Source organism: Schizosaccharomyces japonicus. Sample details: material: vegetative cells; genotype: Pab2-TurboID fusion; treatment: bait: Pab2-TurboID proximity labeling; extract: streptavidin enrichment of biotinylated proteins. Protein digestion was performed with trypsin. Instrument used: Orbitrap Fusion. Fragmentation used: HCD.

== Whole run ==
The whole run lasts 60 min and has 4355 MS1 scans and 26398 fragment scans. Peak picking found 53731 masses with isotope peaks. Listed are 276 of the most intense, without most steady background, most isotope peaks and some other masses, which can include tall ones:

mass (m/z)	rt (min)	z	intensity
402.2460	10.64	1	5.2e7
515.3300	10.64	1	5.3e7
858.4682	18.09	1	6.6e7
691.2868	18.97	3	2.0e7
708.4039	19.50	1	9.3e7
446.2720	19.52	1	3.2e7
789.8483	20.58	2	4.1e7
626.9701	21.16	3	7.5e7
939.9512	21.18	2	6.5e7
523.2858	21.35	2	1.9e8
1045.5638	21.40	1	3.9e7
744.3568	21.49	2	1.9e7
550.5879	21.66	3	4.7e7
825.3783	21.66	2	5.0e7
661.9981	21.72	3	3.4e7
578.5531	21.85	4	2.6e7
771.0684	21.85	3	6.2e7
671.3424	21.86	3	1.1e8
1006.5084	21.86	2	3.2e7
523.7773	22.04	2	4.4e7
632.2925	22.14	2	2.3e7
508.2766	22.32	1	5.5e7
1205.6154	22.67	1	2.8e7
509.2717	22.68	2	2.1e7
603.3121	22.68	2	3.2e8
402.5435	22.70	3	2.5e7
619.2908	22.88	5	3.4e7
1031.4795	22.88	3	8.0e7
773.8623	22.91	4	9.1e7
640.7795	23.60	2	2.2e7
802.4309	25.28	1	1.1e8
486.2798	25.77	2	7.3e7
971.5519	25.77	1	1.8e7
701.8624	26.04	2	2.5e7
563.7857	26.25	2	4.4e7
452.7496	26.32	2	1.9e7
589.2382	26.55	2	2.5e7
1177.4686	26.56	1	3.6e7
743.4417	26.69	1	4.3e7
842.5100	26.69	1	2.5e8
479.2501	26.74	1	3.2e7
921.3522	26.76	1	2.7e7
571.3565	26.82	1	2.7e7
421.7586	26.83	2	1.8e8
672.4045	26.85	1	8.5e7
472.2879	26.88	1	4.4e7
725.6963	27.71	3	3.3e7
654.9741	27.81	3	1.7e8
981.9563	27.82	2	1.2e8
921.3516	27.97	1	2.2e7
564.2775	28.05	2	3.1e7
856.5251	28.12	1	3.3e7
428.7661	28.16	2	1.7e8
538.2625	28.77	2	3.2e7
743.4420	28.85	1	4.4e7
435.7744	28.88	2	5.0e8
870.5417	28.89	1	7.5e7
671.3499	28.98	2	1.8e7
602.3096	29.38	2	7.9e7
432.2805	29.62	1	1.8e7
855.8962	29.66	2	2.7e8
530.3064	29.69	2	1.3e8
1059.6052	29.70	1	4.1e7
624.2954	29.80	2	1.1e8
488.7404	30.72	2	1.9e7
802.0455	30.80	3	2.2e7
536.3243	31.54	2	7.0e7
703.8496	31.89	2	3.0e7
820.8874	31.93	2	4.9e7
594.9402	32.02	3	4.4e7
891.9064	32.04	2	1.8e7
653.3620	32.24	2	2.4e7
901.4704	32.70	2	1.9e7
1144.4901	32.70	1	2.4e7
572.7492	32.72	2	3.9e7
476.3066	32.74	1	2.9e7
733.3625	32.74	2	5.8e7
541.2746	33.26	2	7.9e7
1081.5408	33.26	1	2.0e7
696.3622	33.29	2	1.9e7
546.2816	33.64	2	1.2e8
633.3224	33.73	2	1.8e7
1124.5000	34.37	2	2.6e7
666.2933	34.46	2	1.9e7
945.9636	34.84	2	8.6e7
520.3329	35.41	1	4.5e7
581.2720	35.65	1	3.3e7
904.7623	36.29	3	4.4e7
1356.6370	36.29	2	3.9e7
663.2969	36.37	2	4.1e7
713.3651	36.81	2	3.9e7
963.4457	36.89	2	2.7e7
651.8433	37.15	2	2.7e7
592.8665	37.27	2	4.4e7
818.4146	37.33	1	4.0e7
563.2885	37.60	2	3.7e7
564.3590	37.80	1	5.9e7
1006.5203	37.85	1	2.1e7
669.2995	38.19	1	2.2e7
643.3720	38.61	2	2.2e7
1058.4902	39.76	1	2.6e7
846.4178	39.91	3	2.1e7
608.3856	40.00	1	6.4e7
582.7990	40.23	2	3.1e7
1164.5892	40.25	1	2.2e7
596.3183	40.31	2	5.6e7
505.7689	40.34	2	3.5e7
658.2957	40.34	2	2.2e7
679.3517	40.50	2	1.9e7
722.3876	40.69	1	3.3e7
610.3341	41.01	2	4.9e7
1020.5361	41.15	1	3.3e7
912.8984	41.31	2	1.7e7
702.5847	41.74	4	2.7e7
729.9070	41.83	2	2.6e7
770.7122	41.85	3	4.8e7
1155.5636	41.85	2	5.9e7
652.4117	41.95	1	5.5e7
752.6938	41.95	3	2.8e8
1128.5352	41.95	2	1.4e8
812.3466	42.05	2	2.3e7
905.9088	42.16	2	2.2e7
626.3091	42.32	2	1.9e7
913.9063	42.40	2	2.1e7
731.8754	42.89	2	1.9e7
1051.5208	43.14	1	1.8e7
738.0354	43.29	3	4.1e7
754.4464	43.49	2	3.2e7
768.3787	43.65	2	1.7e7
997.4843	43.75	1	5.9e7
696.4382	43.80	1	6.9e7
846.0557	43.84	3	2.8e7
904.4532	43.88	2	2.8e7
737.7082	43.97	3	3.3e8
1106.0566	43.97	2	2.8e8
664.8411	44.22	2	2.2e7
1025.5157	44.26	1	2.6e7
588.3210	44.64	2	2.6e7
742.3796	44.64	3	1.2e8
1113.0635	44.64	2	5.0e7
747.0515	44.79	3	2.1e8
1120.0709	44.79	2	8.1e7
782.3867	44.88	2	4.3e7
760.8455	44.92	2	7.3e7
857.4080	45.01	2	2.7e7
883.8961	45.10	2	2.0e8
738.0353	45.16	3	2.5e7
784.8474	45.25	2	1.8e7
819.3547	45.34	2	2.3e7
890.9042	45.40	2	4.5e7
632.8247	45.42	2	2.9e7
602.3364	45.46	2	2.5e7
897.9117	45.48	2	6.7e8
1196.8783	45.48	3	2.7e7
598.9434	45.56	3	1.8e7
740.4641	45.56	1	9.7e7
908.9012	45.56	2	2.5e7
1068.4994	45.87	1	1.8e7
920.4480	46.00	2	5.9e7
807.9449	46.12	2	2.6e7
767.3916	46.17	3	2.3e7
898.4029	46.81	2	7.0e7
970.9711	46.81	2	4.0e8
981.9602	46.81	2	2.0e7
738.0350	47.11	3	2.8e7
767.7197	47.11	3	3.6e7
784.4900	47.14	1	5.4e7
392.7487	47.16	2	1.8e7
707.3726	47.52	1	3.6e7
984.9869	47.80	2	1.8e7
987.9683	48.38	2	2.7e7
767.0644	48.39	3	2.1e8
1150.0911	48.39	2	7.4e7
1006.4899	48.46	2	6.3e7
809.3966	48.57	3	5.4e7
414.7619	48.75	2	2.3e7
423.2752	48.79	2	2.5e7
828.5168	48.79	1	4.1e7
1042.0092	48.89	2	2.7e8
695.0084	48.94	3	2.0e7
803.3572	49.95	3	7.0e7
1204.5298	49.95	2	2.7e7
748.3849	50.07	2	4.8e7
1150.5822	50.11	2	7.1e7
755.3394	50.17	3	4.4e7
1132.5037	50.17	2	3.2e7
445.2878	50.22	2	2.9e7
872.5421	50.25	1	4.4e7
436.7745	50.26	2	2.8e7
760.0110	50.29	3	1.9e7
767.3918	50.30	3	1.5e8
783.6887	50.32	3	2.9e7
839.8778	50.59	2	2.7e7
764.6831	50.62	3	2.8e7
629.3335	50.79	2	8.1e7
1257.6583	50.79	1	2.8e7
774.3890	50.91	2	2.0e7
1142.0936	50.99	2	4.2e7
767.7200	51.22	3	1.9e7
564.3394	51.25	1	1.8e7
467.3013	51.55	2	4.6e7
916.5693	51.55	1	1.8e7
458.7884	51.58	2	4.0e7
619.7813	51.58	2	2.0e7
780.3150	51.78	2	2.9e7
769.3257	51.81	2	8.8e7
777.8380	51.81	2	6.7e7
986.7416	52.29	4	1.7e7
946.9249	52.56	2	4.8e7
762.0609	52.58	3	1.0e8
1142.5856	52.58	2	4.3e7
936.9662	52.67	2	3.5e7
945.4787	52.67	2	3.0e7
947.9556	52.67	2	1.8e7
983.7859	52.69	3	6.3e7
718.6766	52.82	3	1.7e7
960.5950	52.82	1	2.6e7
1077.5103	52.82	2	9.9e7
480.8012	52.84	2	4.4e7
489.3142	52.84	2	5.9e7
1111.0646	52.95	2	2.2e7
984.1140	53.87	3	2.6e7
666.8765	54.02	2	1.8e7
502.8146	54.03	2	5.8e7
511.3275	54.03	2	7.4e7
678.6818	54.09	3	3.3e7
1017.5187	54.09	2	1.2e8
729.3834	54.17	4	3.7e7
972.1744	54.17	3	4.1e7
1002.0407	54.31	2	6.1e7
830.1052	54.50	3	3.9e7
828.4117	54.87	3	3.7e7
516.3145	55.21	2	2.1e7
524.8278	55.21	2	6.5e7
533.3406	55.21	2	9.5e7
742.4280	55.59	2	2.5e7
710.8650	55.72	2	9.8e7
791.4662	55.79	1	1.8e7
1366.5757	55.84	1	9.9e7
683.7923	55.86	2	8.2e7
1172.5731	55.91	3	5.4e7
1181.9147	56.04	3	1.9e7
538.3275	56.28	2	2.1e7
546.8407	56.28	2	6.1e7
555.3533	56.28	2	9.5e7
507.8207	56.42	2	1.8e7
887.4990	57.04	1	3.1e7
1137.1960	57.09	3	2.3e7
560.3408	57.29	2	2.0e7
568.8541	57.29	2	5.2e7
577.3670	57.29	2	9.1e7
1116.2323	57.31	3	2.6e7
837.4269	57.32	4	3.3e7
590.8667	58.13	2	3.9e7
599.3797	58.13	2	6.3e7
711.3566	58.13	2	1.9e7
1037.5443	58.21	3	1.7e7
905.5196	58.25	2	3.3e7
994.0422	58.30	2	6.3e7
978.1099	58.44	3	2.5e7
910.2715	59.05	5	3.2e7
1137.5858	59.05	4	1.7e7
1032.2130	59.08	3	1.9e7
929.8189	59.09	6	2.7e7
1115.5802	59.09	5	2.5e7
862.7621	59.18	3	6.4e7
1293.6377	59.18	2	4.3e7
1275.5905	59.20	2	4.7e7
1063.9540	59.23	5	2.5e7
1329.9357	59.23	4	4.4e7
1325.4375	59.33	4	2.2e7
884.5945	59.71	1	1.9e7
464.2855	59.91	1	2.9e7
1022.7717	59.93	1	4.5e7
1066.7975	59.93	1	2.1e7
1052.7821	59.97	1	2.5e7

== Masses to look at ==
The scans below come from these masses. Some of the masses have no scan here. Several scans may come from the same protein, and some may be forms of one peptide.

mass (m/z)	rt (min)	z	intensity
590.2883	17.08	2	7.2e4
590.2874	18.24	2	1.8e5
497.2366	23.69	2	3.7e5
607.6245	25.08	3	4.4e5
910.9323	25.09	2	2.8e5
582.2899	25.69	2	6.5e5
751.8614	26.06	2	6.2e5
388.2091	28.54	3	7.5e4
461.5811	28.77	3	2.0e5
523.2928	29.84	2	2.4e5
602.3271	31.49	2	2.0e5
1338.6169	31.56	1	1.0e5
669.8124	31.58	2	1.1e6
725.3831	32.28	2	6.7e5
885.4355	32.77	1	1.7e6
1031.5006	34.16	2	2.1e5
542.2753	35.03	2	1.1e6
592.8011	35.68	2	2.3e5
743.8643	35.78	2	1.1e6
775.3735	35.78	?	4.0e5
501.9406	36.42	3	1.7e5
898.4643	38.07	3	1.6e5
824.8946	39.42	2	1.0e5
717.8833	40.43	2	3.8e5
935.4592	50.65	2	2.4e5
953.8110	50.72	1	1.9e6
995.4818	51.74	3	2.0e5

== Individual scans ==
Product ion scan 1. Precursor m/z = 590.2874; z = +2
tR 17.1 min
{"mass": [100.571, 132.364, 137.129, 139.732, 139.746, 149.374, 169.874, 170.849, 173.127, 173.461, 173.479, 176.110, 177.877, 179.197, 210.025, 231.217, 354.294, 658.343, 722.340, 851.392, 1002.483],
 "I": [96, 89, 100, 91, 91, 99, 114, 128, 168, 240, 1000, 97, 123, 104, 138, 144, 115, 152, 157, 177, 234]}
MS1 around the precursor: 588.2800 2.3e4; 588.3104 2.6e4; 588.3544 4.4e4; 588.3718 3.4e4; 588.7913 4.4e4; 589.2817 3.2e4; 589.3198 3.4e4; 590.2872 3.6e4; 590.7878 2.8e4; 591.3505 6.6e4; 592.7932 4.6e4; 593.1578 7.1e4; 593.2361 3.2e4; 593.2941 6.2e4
Suggested sequence: ISQEAM[Oxidation]IDTR
Confidence: low
Peak identities: 173.127: a2; 722.340: y6; 851.392: y7; 1002.483: y9-CH4SO

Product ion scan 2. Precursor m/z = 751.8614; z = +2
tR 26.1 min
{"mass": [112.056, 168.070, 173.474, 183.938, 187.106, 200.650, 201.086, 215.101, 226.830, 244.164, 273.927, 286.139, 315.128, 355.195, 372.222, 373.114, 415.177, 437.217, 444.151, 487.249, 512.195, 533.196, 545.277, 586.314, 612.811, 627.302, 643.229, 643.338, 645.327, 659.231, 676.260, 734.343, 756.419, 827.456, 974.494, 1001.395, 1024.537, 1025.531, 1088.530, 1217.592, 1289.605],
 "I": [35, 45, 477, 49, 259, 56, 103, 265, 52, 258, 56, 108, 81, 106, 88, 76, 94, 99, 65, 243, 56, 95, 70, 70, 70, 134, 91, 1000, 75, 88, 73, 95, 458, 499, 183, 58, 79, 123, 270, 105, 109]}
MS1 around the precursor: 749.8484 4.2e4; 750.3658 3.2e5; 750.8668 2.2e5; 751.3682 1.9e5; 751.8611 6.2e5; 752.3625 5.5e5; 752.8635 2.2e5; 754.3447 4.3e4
Suggested sequence: DVAENM[Oxidation]ALGVDQPK
Confidence: high
Peak identities: 187.106: a2; 201.086: internal AE; 215.101: b2; 244.164: y2; 286.139: b3; 315.128: internal AEN; 355.195: y3-NH3; 372.222: y3; 415.177: b4; 487.249: y4; 512.195: b5-NH3; 586.314: y5; 643.338: y6; 659.231: b6-NH3; 676.260: b6; 756.419: y7; 827.456: y8; 974.494: y9; 1024.537: y10-CH4SO; 1088.530: y10; 1217.592: y11

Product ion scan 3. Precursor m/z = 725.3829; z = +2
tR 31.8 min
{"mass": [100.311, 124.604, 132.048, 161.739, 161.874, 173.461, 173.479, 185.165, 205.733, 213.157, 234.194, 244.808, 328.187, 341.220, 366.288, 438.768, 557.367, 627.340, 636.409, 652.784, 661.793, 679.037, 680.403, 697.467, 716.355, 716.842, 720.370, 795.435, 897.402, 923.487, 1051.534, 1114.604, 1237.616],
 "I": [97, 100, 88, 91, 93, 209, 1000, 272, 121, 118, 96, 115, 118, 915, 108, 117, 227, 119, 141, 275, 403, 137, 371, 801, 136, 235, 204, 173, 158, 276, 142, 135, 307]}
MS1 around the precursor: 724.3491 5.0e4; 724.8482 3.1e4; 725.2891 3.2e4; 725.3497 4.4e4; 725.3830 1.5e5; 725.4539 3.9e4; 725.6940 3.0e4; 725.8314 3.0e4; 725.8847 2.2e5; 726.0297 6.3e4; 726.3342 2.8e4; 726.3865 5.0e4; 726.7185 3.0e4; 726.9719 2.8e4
Suggested sequence: LVDAQQDPLEPPK
Confidence: high
Peak identities: 185.165: a2; 213.157: b2; 328.187: b3; 341.220: y3; 680.403: y6; 795.435: y7; 923.487: y8; 1051.534: y9; 1237.616: y11

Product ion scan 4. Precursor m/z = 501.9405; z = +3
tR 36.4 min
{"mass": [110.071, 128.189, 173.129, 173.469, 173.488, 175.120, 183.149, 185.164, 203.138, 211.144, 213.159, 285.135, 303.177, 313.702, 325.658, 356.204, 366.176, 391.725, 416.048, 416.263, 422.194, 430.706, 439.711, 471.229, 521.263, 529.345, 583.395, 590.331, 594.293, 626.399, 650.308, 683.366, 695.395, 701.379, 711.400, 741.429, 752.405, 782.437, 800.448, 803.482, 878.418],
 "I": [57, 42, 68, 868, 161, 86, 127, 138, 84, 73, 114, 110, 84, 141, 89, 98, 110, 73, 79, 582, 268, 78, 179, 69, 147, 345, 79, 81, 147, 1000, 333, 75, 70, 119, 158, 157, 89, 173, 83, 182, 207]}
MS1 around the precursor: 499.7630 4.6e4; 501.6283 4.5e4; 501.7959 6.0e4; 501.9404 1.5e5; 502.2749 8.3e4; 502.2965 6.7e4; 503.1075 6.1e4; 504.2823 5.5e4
Suggested sequence: FHHVEIDPLLQR
Confidence: high
Peak identities: 110.071: imm. H; 175.120: y1; 183.149: internal PL-CO; 211.144: internal PL; 285.135: b2; 303.177: y2; 313.702: y5^2; 325.658: b5^2; 366.176: internal HVE; 416.263: y3; 422.194: b3; 430.706: b7-H2O^2; 439.711: b7^2; 521.263: b4; 529.345: y4; 626.399: y5; 650.308: b5; 741.429: y6; 752.405: parent^2; 878.418: b7

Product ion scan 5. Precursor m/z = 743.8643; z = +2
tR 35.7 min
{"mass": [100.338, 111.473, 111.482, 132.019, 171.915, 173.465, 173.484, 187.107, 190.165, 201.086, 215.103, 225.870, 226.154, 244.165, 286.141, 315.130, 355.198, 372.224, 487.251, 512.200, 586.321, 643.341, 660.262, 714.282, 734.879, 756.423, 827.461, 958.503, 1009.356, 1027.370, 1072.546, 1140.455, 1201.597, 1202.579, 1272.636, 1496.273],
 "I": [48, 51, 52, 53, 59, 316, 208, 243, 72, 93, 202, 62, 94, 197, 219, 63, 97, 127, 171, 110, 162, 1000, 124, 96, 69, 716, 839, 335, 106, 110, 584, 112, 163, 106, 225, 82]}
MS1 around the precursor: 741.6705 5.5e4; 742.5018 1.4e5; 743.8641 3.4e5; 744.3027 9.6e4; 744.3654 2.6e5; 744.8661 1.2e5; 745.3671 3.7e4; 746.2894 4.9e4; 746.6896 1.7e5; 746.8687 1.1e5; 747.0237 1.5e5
Relative to scan 2, this peptide measures about 15.99 Da lighter. Shared peaks include scan 2's b3, y2, y3, y4, y5, y6, y7 and y8. Shifted by that mass: that scan's b6 to 660.262, y9 to 958.503, y10 to 1072.546, y11 to 1201.597.
Suggested sequence: DVAENMALGVDQPK
Confidence: high
Peak identities: 187.107: a2; 201.086: internal AE; 215.103: b2; 226.154: y2-H2O; 244.165: y2; 286.141: b3; 315.130: internal AEN; 355.198: y3-NH3; 372.224: y3; 487.251: y4; 512.200: b5-NH3; 586.321: y5; 643.341: y6; 660.262: b6; 714.282: b7-NH3; 756.423: y7; 827.461: y8; 958.503: y9; 1072.546: y10; 1201.597: y11; 1272.636: y12

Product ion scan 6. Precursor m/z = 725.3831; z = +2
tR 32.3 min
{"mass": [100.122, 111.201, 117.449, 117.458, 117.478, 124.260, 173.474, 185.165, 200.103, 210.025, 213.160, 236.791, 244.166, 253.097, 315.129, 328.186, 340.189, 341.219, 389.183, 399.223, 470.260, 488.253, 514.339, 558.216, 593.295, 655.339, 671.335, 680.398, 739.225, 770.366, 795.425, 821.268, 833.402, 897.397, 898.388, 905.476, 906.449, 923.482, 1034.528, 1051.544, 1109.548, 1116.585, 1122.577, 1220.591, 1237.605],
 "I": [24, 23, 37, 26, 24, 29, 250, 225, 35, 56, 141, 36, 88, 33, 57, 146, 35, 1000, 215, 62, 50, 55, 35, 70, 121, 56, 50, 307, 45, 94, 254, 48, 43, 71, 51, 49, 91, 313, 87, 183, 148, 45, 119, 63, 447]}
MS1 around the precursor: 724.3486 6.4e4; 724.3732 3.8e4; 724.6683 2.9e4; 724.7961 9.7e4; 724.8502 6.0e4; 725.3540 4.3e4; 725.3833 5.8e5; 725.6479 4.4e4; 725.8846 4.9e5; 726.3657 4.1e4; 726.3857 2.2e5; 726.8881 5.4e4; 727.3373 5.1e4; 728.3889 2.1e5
The same precursor as scan 3. The peaks in common include scan 3's b2, b3, y3, y6, y7, y8, y9 and y11.
Suggested sequence: LVDAQQDPLEPPK
Confidence: high
Peak identities: 185.165: a2; 200.103: internal AQ; 213.160: b2; 244.166: y2; 315.129: internal DAQ; 328.186: b3; 340.189: internal PLE; 341.219: y3; 399.223: b4; 470.260: y4; 655.339: b6; 680.398: y6; 770.366: b7; 795.425: y7; 905.476: y8-H2O; 906.449: y8-NH3; 923.482: y8; 1051.544: y9; 1109.548: b10; 1122.577: y10; 1220.591: y11-NH3; 1237.605: y11

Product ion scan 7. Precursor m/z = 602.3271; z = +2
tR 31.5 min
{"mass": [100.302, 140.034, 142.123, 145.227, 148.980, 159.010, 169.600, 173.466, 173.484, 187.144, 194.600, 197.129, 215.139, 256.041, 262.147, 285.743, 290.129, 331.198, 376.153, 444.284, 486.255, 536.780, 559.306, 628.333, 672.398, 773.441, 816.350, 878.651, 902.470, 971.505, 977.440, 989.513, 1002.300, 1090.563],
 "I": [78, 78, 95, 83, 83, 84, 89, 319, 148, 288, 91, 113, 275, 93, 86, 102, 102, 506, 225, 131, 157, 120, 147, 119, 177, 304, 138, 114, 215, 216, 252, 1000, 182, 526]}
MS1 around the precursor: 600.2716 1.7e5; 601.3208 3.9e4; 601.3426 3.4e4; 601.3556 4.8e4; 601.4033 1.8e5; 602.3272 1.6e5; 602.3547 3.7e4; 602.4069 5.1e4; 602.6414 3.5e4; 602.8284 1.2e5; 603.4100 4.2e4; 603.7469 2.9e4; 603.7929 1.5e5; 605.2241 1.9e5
Suggested sequence: ITSETLDIPSK
Confidence: high
Peak identities: 187.144: a2; 197.129: b2-H2O; 215.139: b2; 331.198: y3; 444.284: y4; 486.255: y9-H2O^2; 536.780: y10-H2O^2; 559.306: y5; 672.398: y6; 773.441: y7; 902.470: y8; 971.505: y9-H2O; 989.513: y9; 1090.563: y10

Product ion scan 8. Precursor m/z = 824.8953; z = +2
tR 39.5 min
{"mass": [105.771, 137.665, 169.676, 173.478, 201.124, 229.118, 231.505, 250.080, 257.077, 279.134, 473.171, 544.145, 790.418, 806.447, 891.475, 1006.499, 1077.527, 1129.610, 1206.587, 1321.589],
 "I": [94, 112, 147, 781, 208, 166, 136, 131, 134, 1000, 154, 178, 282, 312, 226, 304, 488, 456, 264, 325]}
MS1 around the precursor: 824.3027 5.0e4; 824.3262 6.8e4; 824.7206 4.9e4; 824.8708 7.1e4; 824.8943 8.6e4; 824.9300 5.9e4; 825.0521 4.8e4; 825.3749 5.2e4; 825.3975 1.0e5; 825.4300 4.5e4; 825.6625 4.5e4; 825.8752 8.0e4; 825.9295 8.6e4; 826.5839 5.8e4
Suggested sequence: EVVDEADTQSWTIR
Confidence: high
Peak identities: 201.124: a2; 229.118: b2; 790.418: y6; 891.475: y7; 1006.499: y8; 1077.527: y9; 1206.587: y10; 1321.589: y11

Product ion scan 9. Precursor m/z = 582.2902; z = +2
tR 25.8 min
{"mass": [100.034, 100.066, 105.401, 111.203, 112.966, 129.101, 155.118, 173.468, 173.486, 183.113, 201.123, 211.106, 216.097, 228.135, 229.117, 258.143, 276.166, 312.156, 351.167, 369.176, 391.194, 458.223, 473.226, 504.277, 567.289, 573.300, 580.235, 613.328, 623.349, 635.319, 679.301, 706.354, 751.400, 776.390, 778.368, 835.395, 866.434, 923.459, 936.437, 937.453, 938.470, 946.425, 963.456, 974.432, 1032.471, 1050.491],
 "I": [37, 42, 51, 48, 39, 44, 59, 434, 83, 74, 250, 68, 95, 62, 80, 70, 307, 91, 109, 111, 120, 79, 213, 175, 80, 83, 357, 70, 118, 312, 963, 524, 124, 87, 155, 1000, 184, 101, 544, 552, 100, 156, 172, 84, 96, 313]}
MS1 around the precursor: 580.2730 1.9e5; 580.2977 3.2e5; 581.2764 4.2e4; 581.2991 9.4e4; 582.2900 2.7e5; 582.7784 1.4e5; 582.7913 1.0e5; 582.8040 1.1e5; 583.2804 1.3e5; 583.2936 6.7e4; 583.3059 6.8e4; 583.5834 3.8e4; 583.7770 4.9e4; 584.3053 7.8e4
Suggested sequence: ISQEAMIDTR
Confidence: high
Peak identities: 183.113: b2-H2O; 201.123: b2; 216.097: internal SQ; 276.166: y2; 312.156: b3-NH3; 391.194: y3; 458.223: b4; 473.226: y8-H2O^2; 504.277: y4; 635.319: y5; 706.354: y6; 835.395: y7; 946.425: y8-NH3; 963.456: y8; 1032.471: y9-H2O; 1050.491: y9
Further peaks fit a co-eluting peptide: EVTGVVC[Carbamidomethyl]NMR [z=2] - 229.117: b2; 580.235: y4; 679.301: y5; 778.368: y6; 936.437: y8

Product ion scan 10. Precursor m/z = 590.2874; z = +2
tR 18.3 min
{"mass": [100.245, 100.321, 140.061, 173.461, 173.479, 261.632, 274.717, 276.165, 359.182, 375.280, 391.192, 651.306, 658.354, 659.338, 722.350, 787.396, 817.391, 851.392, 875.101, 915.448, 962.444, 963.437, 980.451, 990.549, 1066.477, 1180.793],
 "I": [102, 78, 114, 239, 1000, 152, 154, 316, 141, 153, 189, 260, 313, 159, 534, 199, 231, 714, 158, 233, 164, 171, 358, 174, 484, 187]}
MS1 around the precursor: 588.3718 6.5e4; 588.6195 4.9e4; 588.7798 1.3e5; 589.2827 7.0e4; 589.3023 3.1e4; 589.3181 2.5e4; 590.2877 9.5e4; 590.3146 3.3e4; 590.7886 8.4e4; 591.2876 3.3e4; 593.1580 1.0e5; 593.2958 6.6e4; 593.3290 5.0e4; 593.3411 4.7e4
Compared with scan 9, the neutral mass is about 15.99 Da heavier. Recurring here: scan 9's y2 and y3. Shifted by that mass: that scan's y5 to 651.306, y6 to 722.350, y7 to 851.392, y9 to 1066.477.
Suggested sequence: ISQEAM[Oxidation]IDTR
Confidence: high
Peak identities: 276.165: y2; 391.192: y3; 651.306: y5; 658.354: y6-CH4SO; 722.350: y6; 787.396: y7-CH4SO; 851.392: y7; 915.448: y8-CH4SO; 1066.477: y9

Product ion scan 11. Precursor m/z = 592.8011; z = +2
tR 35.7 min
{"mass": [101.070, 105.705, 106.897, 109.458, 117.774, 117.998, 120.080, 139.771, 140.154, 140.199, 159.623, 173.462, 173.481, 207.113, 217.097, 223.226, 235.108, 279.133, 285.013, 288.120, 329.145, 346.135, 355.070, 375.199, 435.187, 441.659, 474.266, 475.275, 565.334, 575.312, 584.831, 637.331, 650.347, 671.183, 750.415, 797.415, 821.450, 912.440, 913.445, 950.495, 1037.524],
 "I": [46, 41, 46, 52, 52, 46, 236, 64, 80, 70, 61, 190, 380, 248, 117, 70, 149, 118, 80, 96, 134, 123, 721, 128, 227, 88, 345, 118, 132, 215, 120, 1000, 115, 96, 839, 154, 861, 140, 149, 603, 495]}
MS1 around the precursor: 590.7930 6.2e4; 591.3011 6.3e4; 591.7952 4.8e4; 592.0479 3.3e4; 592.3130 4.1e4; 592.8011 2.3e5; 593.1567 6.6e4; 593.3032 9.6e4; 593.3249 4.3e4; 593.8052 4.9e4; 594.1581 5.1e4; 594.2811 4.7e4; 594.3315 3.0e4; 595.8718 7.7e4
Suggested sequence: FSEALYVAER
Confidence: high
Peak identities: 120.080: imm. F; 207.113: a2; 217.097: b2-H2O; 235.108: b2; 288.120: internal SEA; 375.199: y3; 435.187: b4; 474.266: y4; 637.331: y5; 750.415: y6; 821.450: y7; 950.495: y8; 1037.524: y9

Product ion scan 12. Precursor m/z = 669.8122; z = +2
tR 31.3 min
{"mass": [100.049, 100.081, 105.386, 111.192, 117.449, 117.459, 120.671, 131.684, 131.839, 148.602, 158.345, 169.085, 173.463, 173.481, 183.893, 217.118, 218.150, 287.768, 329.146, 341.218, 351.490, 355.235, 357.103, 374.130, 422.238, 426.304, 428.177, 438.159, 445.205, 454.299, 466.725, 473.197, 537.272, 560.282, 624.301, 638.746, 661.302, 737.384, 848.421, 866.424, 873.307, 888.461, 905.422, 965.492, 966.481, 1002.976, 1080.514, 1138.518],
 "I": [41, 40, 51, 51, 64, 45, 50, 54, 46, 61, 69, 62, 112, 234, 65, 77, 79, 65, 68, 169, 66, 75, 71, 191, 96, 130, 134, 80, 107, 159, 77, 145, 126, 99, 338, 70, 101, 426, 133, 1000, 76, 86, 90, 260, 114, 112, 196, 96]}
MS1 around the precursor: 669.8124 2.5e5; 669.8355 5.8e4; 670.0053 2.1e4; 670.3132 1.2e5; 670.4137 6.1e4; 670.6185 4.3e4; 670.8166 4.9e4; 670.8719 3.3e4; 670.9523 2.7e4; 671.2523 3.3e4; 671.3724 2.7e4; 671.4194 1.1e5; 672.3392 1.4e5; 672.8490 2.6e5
Suggested sequence: GSNDVEISDGFAK
Confidence: high
Peak identities: 218.150: y2; 329.146: internal NDV; 357.103: b4-NH3; 374.130: b4; 422.238: y4; 445.205: a5; 473.197: b5; 537.272: y5; 624.301: y6; 661.302: parent-NH3^2; 737.384: y7; 848.421: y8-H2O; 866.424: y8; 965.492: y9; 1080.514: y10

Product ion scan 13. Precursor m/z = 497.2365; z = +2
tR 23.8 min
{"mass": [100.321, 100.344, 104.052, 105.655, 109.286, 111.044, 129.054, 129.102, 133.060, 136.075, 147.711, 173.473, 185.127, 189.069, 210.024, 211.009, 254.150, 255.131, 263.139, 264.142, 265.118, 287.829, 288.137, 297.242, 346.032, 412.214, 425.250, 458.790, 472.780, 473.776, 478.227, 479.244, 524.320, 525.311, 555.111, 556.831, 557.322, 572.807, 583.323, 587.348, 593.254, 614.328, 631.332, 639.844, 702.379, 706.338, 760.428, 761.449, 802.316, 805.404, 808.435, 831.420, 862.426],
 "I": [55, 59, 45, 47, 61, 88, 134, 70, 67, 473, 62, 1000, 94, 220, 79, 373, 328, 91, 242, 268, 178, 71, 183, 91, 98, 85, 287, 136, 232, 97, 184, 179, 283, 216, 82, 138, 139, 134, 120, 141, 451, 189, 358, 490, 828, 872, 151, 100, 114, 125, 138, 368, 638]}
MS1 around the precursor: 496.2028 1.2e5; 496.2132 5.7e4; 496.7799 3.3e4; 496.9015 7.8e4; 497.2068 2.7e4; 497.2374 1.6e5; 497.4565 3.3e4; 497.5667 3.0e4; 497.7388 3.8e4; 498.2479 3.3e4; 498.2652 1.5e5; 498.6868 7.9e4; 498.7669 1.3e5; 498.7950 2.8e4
Suggested sequence: MGVLDESSR
Confidence: high
Peak identities: 104.052: imm. M; 189.069: b2; 288.137: b3; 478.227: y4; 593.254: y5; 706.338: y6; 805.404: y7; 862.426: y8

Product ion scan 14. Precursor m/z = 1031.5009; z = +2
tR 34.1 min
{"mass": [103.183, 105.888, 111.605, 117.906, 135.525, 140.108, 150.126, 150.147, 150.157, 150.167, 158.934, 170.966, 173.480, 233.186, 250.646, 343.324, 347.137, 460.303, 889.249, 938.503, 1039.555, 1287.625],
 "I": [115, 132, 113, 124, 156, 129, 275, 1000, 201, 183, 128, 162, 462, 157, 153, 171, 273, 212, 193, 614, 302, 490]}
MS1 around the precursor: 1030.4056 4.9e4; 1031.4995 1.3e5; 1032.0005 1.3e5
Suggested sequence: SVC[Carbamidomethyl]VETVTM[Oxidation]TPEQQAPIR
Confidence: low
Peak identities: 347.137: b3; 938.503: y8; 1039.555: y9; 1287.625: y11

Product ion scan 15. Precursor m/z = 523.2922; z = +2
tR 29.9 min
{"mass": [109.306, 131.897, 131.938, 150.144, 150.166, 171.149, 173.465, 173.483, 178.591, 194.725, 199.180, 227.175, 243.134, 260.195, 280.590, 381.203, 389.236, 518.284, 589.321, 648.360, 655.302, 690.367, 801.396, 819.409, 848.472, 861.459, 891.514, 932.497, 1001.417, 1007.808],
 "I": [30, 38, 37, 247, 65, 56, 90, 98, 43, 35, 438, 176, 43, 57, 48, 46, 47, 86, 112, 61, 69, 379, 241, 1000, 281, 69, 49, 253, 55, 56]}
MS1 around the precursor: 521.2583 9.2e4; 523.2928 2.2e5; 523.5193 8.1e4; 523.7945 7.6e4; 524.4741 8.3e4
Suggested sequence: LLETAEELK
Confidence: high
Peak identities: 199.180: a2; 227.175: b2; 243.134: internal LE; 260.195: y2; 389.236: y3; 518.284: y4; 589.321: y5; 690.367: y6; 801.396: y7-H2O; 819.409: y7; 932.497: y8

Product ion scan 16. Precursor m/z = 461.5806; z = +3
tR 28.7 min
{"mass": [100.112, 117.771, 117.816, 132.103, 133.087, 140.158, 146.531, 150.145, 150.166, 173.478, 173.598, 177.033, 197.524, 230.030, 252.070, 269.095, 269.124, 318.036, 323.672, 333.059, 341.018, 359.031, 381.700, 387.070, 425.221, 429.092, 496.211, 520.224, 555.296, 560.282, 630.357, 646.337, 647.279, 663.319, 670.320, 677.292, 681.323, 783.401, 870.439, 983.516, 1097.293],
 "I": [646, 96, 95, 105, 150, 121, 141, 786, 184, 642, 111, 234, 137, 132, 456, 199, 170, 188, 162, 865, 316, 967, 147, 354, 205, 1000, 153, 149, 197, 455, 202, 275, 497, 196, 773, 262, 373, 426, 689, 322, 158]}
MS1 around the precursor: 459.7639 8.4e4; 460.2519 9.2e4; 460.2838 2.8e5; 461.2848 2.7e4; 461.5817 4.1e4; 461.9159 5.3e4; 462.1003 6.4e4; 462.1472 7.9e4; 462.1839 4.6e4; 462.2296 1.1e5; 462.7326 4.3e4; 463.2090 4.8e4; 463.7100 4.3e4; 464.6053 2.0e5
Suggested sequence: LGTQISIDDGHVK
Confidence: fairly high
Peak identities: 555.296: y5; 560.282: b11-H2O^2; 670.320: y6; 783.401: y7; 870.439: y8; 983.516: y9

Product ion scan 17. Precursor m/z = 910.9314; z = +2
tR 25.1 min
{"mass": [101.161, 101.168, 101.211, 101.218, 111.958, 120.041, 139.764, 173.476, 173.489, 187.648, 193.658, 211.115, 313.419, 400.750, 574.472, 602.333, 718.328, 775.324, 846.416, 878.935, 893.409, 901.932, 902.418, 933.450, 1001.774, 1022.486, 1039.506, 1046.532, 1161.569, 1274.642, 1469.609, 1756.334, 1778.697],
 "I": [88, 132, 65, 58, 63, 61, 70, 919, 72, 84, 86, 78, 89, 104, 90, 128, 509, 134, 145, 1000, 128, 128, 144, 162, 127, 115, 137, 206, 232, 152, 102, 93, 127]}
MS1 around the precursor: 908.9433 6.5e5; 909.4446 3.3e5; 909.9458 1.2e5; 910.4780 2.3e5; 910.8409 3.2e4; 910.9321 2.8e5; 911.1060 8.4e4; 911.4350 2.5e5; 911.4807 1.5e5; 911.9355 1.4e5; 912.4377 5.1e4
Suggested sequence: VGM[Oxidation]NEIDLSKPSEEEK
Confidence: fairly high
Peak identities: 718.328: y6; 775.324: b7; 846.416: y7; 878.935: parent-CH4SO^2; 901.932: parent-H2O^2; 902.418: parent-NH3^2; 933.450: y8; 1046.532: y9; 1161.569: y10; 1274.642: y11

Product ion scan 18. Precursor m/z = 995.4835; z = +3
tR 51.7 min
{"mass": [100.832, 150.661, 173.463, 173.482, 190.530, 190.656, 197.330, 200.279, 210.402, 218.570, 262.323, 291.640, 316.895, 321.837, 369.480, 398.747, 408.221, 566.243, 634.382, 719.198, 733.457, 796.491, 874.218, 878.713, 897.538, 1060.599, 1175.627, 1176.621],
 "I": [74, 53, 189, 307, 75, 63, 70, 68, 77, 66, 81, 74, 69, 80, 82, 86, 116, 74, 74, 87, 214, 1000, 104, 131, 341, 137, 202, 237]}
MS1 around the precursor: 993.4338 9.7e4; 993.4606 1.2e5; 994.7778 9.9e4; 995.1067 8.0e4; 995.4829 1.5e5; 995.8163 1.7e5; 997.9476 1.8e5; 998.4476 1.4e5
Suggested sequence: ILPNPVVDDEEDDEEVDYTPPSALIAK selected as M+1
Confidence: low
Peak identities: 398.747: y8^2; 408.221: internal PNPV; 634.382: b6; 733.457: b7; 796.491: y8; 897.538: y9; 1060.599: y10; 1175.627: y11; 1176.621: y11 13C

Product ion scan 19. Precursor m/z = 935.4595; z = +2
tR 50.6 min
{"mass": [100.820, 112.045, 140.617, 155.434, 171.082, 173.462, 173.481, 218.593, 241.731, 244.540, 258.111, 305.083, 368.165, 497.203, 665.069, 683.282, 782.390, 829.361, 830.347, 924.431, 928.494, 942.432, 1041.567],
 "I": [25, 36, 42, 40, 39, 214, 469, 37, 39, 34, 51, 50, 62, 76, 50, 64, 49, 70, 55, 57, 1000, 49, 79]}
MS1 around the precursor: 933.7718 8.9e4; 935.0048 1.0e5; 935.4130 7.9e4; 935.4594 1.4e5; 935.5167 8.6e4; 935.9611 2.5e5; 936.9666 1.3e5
Suggested sequence: EQQEWQIPPSISNWK
Confidence: low
Peak identities: 258.111: b2; 368.165: b3-H2O; 497.203: b4-H2O; 683.282: b5-H2O; 829.361: b6; 924.431: b7-H2O; 928.494: y8; 942.432: b7; 1041.567: y9

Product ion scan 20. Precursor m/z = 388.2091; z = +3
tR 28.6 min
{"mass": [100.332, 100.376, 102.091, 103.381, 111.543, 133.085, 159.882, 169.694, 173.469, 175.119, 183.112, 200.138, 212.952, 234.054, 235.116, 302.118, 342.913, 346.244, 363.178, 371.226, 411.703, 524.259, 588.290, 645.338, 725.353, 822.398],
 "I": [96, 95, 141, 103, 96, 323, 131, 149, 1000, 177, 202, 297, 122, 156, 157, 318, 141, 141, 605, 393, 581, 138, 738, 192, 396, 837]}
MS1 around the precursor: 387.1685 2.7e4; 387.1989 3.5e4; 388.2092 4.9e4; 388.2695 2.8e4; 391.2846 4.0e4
Suggested sequence: LNIPHEFHR
Confidence: fairly high
Peak identities: 175.119: y1; 200.138: a2; 363.178: y5^2; 411.703: y6^2; 588.290: y4; 725.353: y5; 822.398: y6

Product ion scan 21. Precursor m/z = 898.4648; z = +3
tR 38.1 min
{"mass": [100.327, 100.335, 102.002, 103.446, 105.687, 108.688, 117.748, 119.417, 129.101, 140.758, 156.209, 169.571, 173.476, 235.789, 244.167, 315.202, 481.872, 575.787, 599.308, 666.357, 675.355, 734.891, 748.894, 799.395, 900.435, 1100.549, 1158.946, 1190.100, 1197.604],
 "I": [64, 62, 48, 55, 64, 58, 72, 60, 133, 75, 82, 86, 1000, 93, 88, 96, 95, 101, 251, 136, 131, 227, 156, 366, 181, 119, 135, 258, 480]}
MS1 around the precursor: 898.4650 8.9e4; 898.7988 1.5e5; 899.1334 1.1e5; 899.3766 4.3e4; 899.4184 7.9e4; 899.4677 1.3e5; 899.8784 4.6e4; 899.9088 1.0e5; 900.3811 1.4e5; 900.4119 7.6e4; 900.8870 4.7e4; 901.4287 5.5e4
Suggested sequence: VSKPVVDVHSETAFPSLTPSNADAPK
Confidence: fairly high
Peak identities: 129.101: y1-H2O; 244.167: y2; 315.202: b3; 599.308: y12^2; 666.357: b13-H2O^2; 675.355: b13^2; 748.894: b14^2; 799.395: y8; 900.435: y9; 1100.549: y11; 1190.100: b23^2; 1197.604: y12

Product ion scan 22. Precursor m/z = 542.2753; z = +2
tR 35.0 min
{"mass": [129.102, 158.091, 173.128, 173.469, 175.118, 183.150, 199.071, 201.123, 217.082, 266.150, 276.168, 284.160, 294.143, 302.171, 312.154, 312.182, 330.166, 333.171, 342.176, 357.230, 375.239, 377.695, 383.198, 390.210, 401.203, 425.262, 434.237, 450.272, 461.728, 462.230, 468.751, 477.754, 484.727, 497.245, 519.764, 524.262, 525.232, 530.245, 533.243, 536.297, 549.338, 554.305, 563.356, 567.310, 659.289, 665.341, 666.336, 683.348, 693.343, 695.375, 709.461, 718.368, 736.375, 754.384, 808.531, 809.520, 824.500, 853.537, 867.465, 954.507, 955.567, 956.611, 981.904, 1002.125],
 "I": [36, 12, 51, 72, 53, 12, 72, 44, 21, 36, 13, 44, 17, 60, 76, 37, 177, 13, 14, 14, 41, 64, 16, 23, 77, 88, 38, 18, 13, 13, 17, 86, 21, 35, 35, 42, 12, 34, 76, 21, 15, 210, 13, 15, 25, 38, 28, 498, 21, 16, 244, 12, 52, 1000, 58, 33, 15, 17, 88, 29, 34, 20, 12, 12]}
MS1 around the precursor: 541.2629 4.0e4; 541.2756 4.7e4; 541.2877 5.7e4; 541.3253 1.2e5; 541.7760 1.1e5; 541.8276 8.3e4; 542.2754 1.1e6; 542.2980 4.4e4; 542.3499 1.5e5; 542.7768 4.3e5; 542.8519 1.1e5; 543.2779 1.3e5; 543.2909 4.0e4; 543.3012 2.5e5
Suggested sequence: [Acetyl]-SSLAEELHR
Confidence: high
Peak identities: 158.091: y1-NH3; 173.128: internal SL-CO; 175.118: y1; 199.071: b2-H2O; 201.123: internal SL; 217.082: b2; 302.171: a3; 312.154: b3-H2O; 312.182: y2; 330.166: b3; 333.171: y5-H2O^2; 342.176: y5^2; 377.695: y6^2; 401.203: b4; 425.262: y3; 434.237: y7^2; 468.751: y8-H2O^2; 477.754: y8^2; 530.245: b5; 536.297: y4-H2O; 554.305: y4; 659.289: b6; 665.341: y5-H2O; 683.348: y5; 736.375: y6-H2O; 754.384: y6; 867.465: y7; 954.507: y8

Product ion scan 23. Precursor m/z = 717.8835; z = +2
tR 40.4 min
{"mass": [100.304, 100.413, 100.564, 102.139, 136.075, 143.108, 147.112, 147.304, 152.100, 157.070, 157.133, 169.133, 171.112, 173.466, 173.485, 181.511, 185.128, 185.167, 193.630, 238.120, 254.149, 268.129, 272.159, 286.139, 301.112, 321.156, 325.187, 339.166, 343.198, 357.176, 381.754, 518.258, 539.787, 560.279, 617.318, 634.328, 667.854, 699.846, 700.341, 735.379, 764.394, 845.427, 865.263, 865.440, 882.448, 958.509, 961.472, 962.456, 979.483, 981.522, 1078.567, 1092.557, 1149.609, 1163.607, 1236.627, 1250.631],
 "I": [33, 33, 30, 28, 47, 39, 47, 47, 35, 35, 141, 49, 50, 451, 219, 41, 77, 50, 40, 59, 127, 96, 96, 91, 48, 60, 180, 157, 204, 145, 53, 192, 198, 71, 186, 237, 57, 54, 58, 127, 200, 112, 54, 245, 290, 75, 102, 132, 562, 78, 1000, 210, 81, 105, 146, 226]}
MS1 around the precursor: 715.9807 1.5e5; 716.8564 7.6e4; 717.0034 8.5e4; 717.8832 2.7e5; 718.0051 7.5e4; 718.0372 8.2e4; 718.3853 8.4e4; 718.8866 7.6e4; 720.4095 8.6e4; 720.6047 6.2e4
Suggested sequence: AISAINTFVDQQK
Confidence: high
Peak identities: 147.112: y1; 157.133: a2; 185.128: b2; 254.149: b3-H2O; 272.159: b3; 325.187: b4-H2O; 343.198: b4; 518.258: y4; 617.318: y5; 764.394: y6; 865.440: y7; 961.472: y8-H2O; 962.456: y8-NH3; 979.483: y8; 1092.557: y9; 1163.607: y10; 1250.631: y11

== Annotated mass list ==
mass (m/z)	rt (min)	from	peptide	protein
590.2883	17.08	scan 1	ISQEAM[Oxidation]IDTR (uncertain)	prp45, if the peptide is right
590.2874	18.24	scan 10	ISQEAM[Oxidation]IDTR	prp45
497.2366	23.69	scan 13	MGVLDESSR	prp45
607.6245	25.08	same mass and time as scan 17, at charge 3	VGM[Oxidation]NEIDLSKPSEEEK	prp45
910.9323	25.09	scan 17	VGM[Oxidation]NEIDLSKPSEEEK	prp45
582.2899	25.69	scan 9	ISQEAMIDTR	prp45
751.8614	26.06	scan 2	DVAENM[Oxidation]ALGVDQPK	prp45
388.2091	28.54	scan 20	LNIPHEFHR	vgl1
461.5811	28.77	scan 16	LGTQISIDDGHVK	vgl1
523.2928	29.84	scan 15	LLETAEELK	vgl1
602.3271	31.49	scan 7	ITSETLDIPSK	vgl1
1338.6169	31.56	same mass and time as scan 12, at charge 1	GSNDVEISDGFAK	prp45
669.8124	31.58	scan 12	GSNDVEISDGFAK	prp45
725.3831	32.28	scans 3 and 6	LVDAQQDPLEPPK	prp45
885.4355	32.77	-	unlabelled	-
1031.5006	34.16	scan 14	SVC[Carbamidomethyl]VETVTM[Oxidation]TPEQQAPIR (uncertain)	vgl1, if the peptide is right
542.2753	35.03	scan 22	[Acetyl]-SSLAEELHR	prp45
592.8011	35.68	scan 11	FSEALYVAER	prp45
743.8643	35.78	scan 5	DVAENMALGVDQPK	prp45
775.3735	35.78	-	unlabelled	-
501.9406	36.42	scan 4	FHHVEIDPLLQR	vgl1
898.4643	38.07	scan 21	VSKPVVDVHSETAFPSLTPSNADAPK	vgl1
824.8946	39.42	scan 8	EVVDEADTQSWTIR	vgl1
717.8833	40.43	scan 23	AISAINTFVDQQK	vgl1
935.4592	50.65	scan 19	EQQEWQIPPSISNWK (uncertain)	prp45, if the peptide is right
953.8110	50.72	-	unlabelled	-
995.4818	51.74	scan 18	ILPNPVVDDEEDDEEVDYTPPSALIAK selected as M+1 (uncertain)	prp45, if the peptide is right

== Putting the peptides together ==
- Scans 2, 3, 5, 6, 9, 10, 11, 12, 13, 17 and 22: 8 peptides of Pre-mRNA-processing protein 45 (prp45, B6K4X3). These scans cover residues 2-10, 128-143, 202-214, 276-298, 338-346 and 422-445 of its 547 residues. Scans 1, 18 and 19 may belong here too.
- Scans 4, 7, 8, 15, 16, 20, 21 and 23: 8 peptides of Vigilin (vgl1, B6K4Y1). These scans cover residues 73-98, 538-549, 617-627, 730-742, 772-780, 984-992, 1127-1140 and 1149-1161 of its 1232 residues. Scan 14 may belong here too.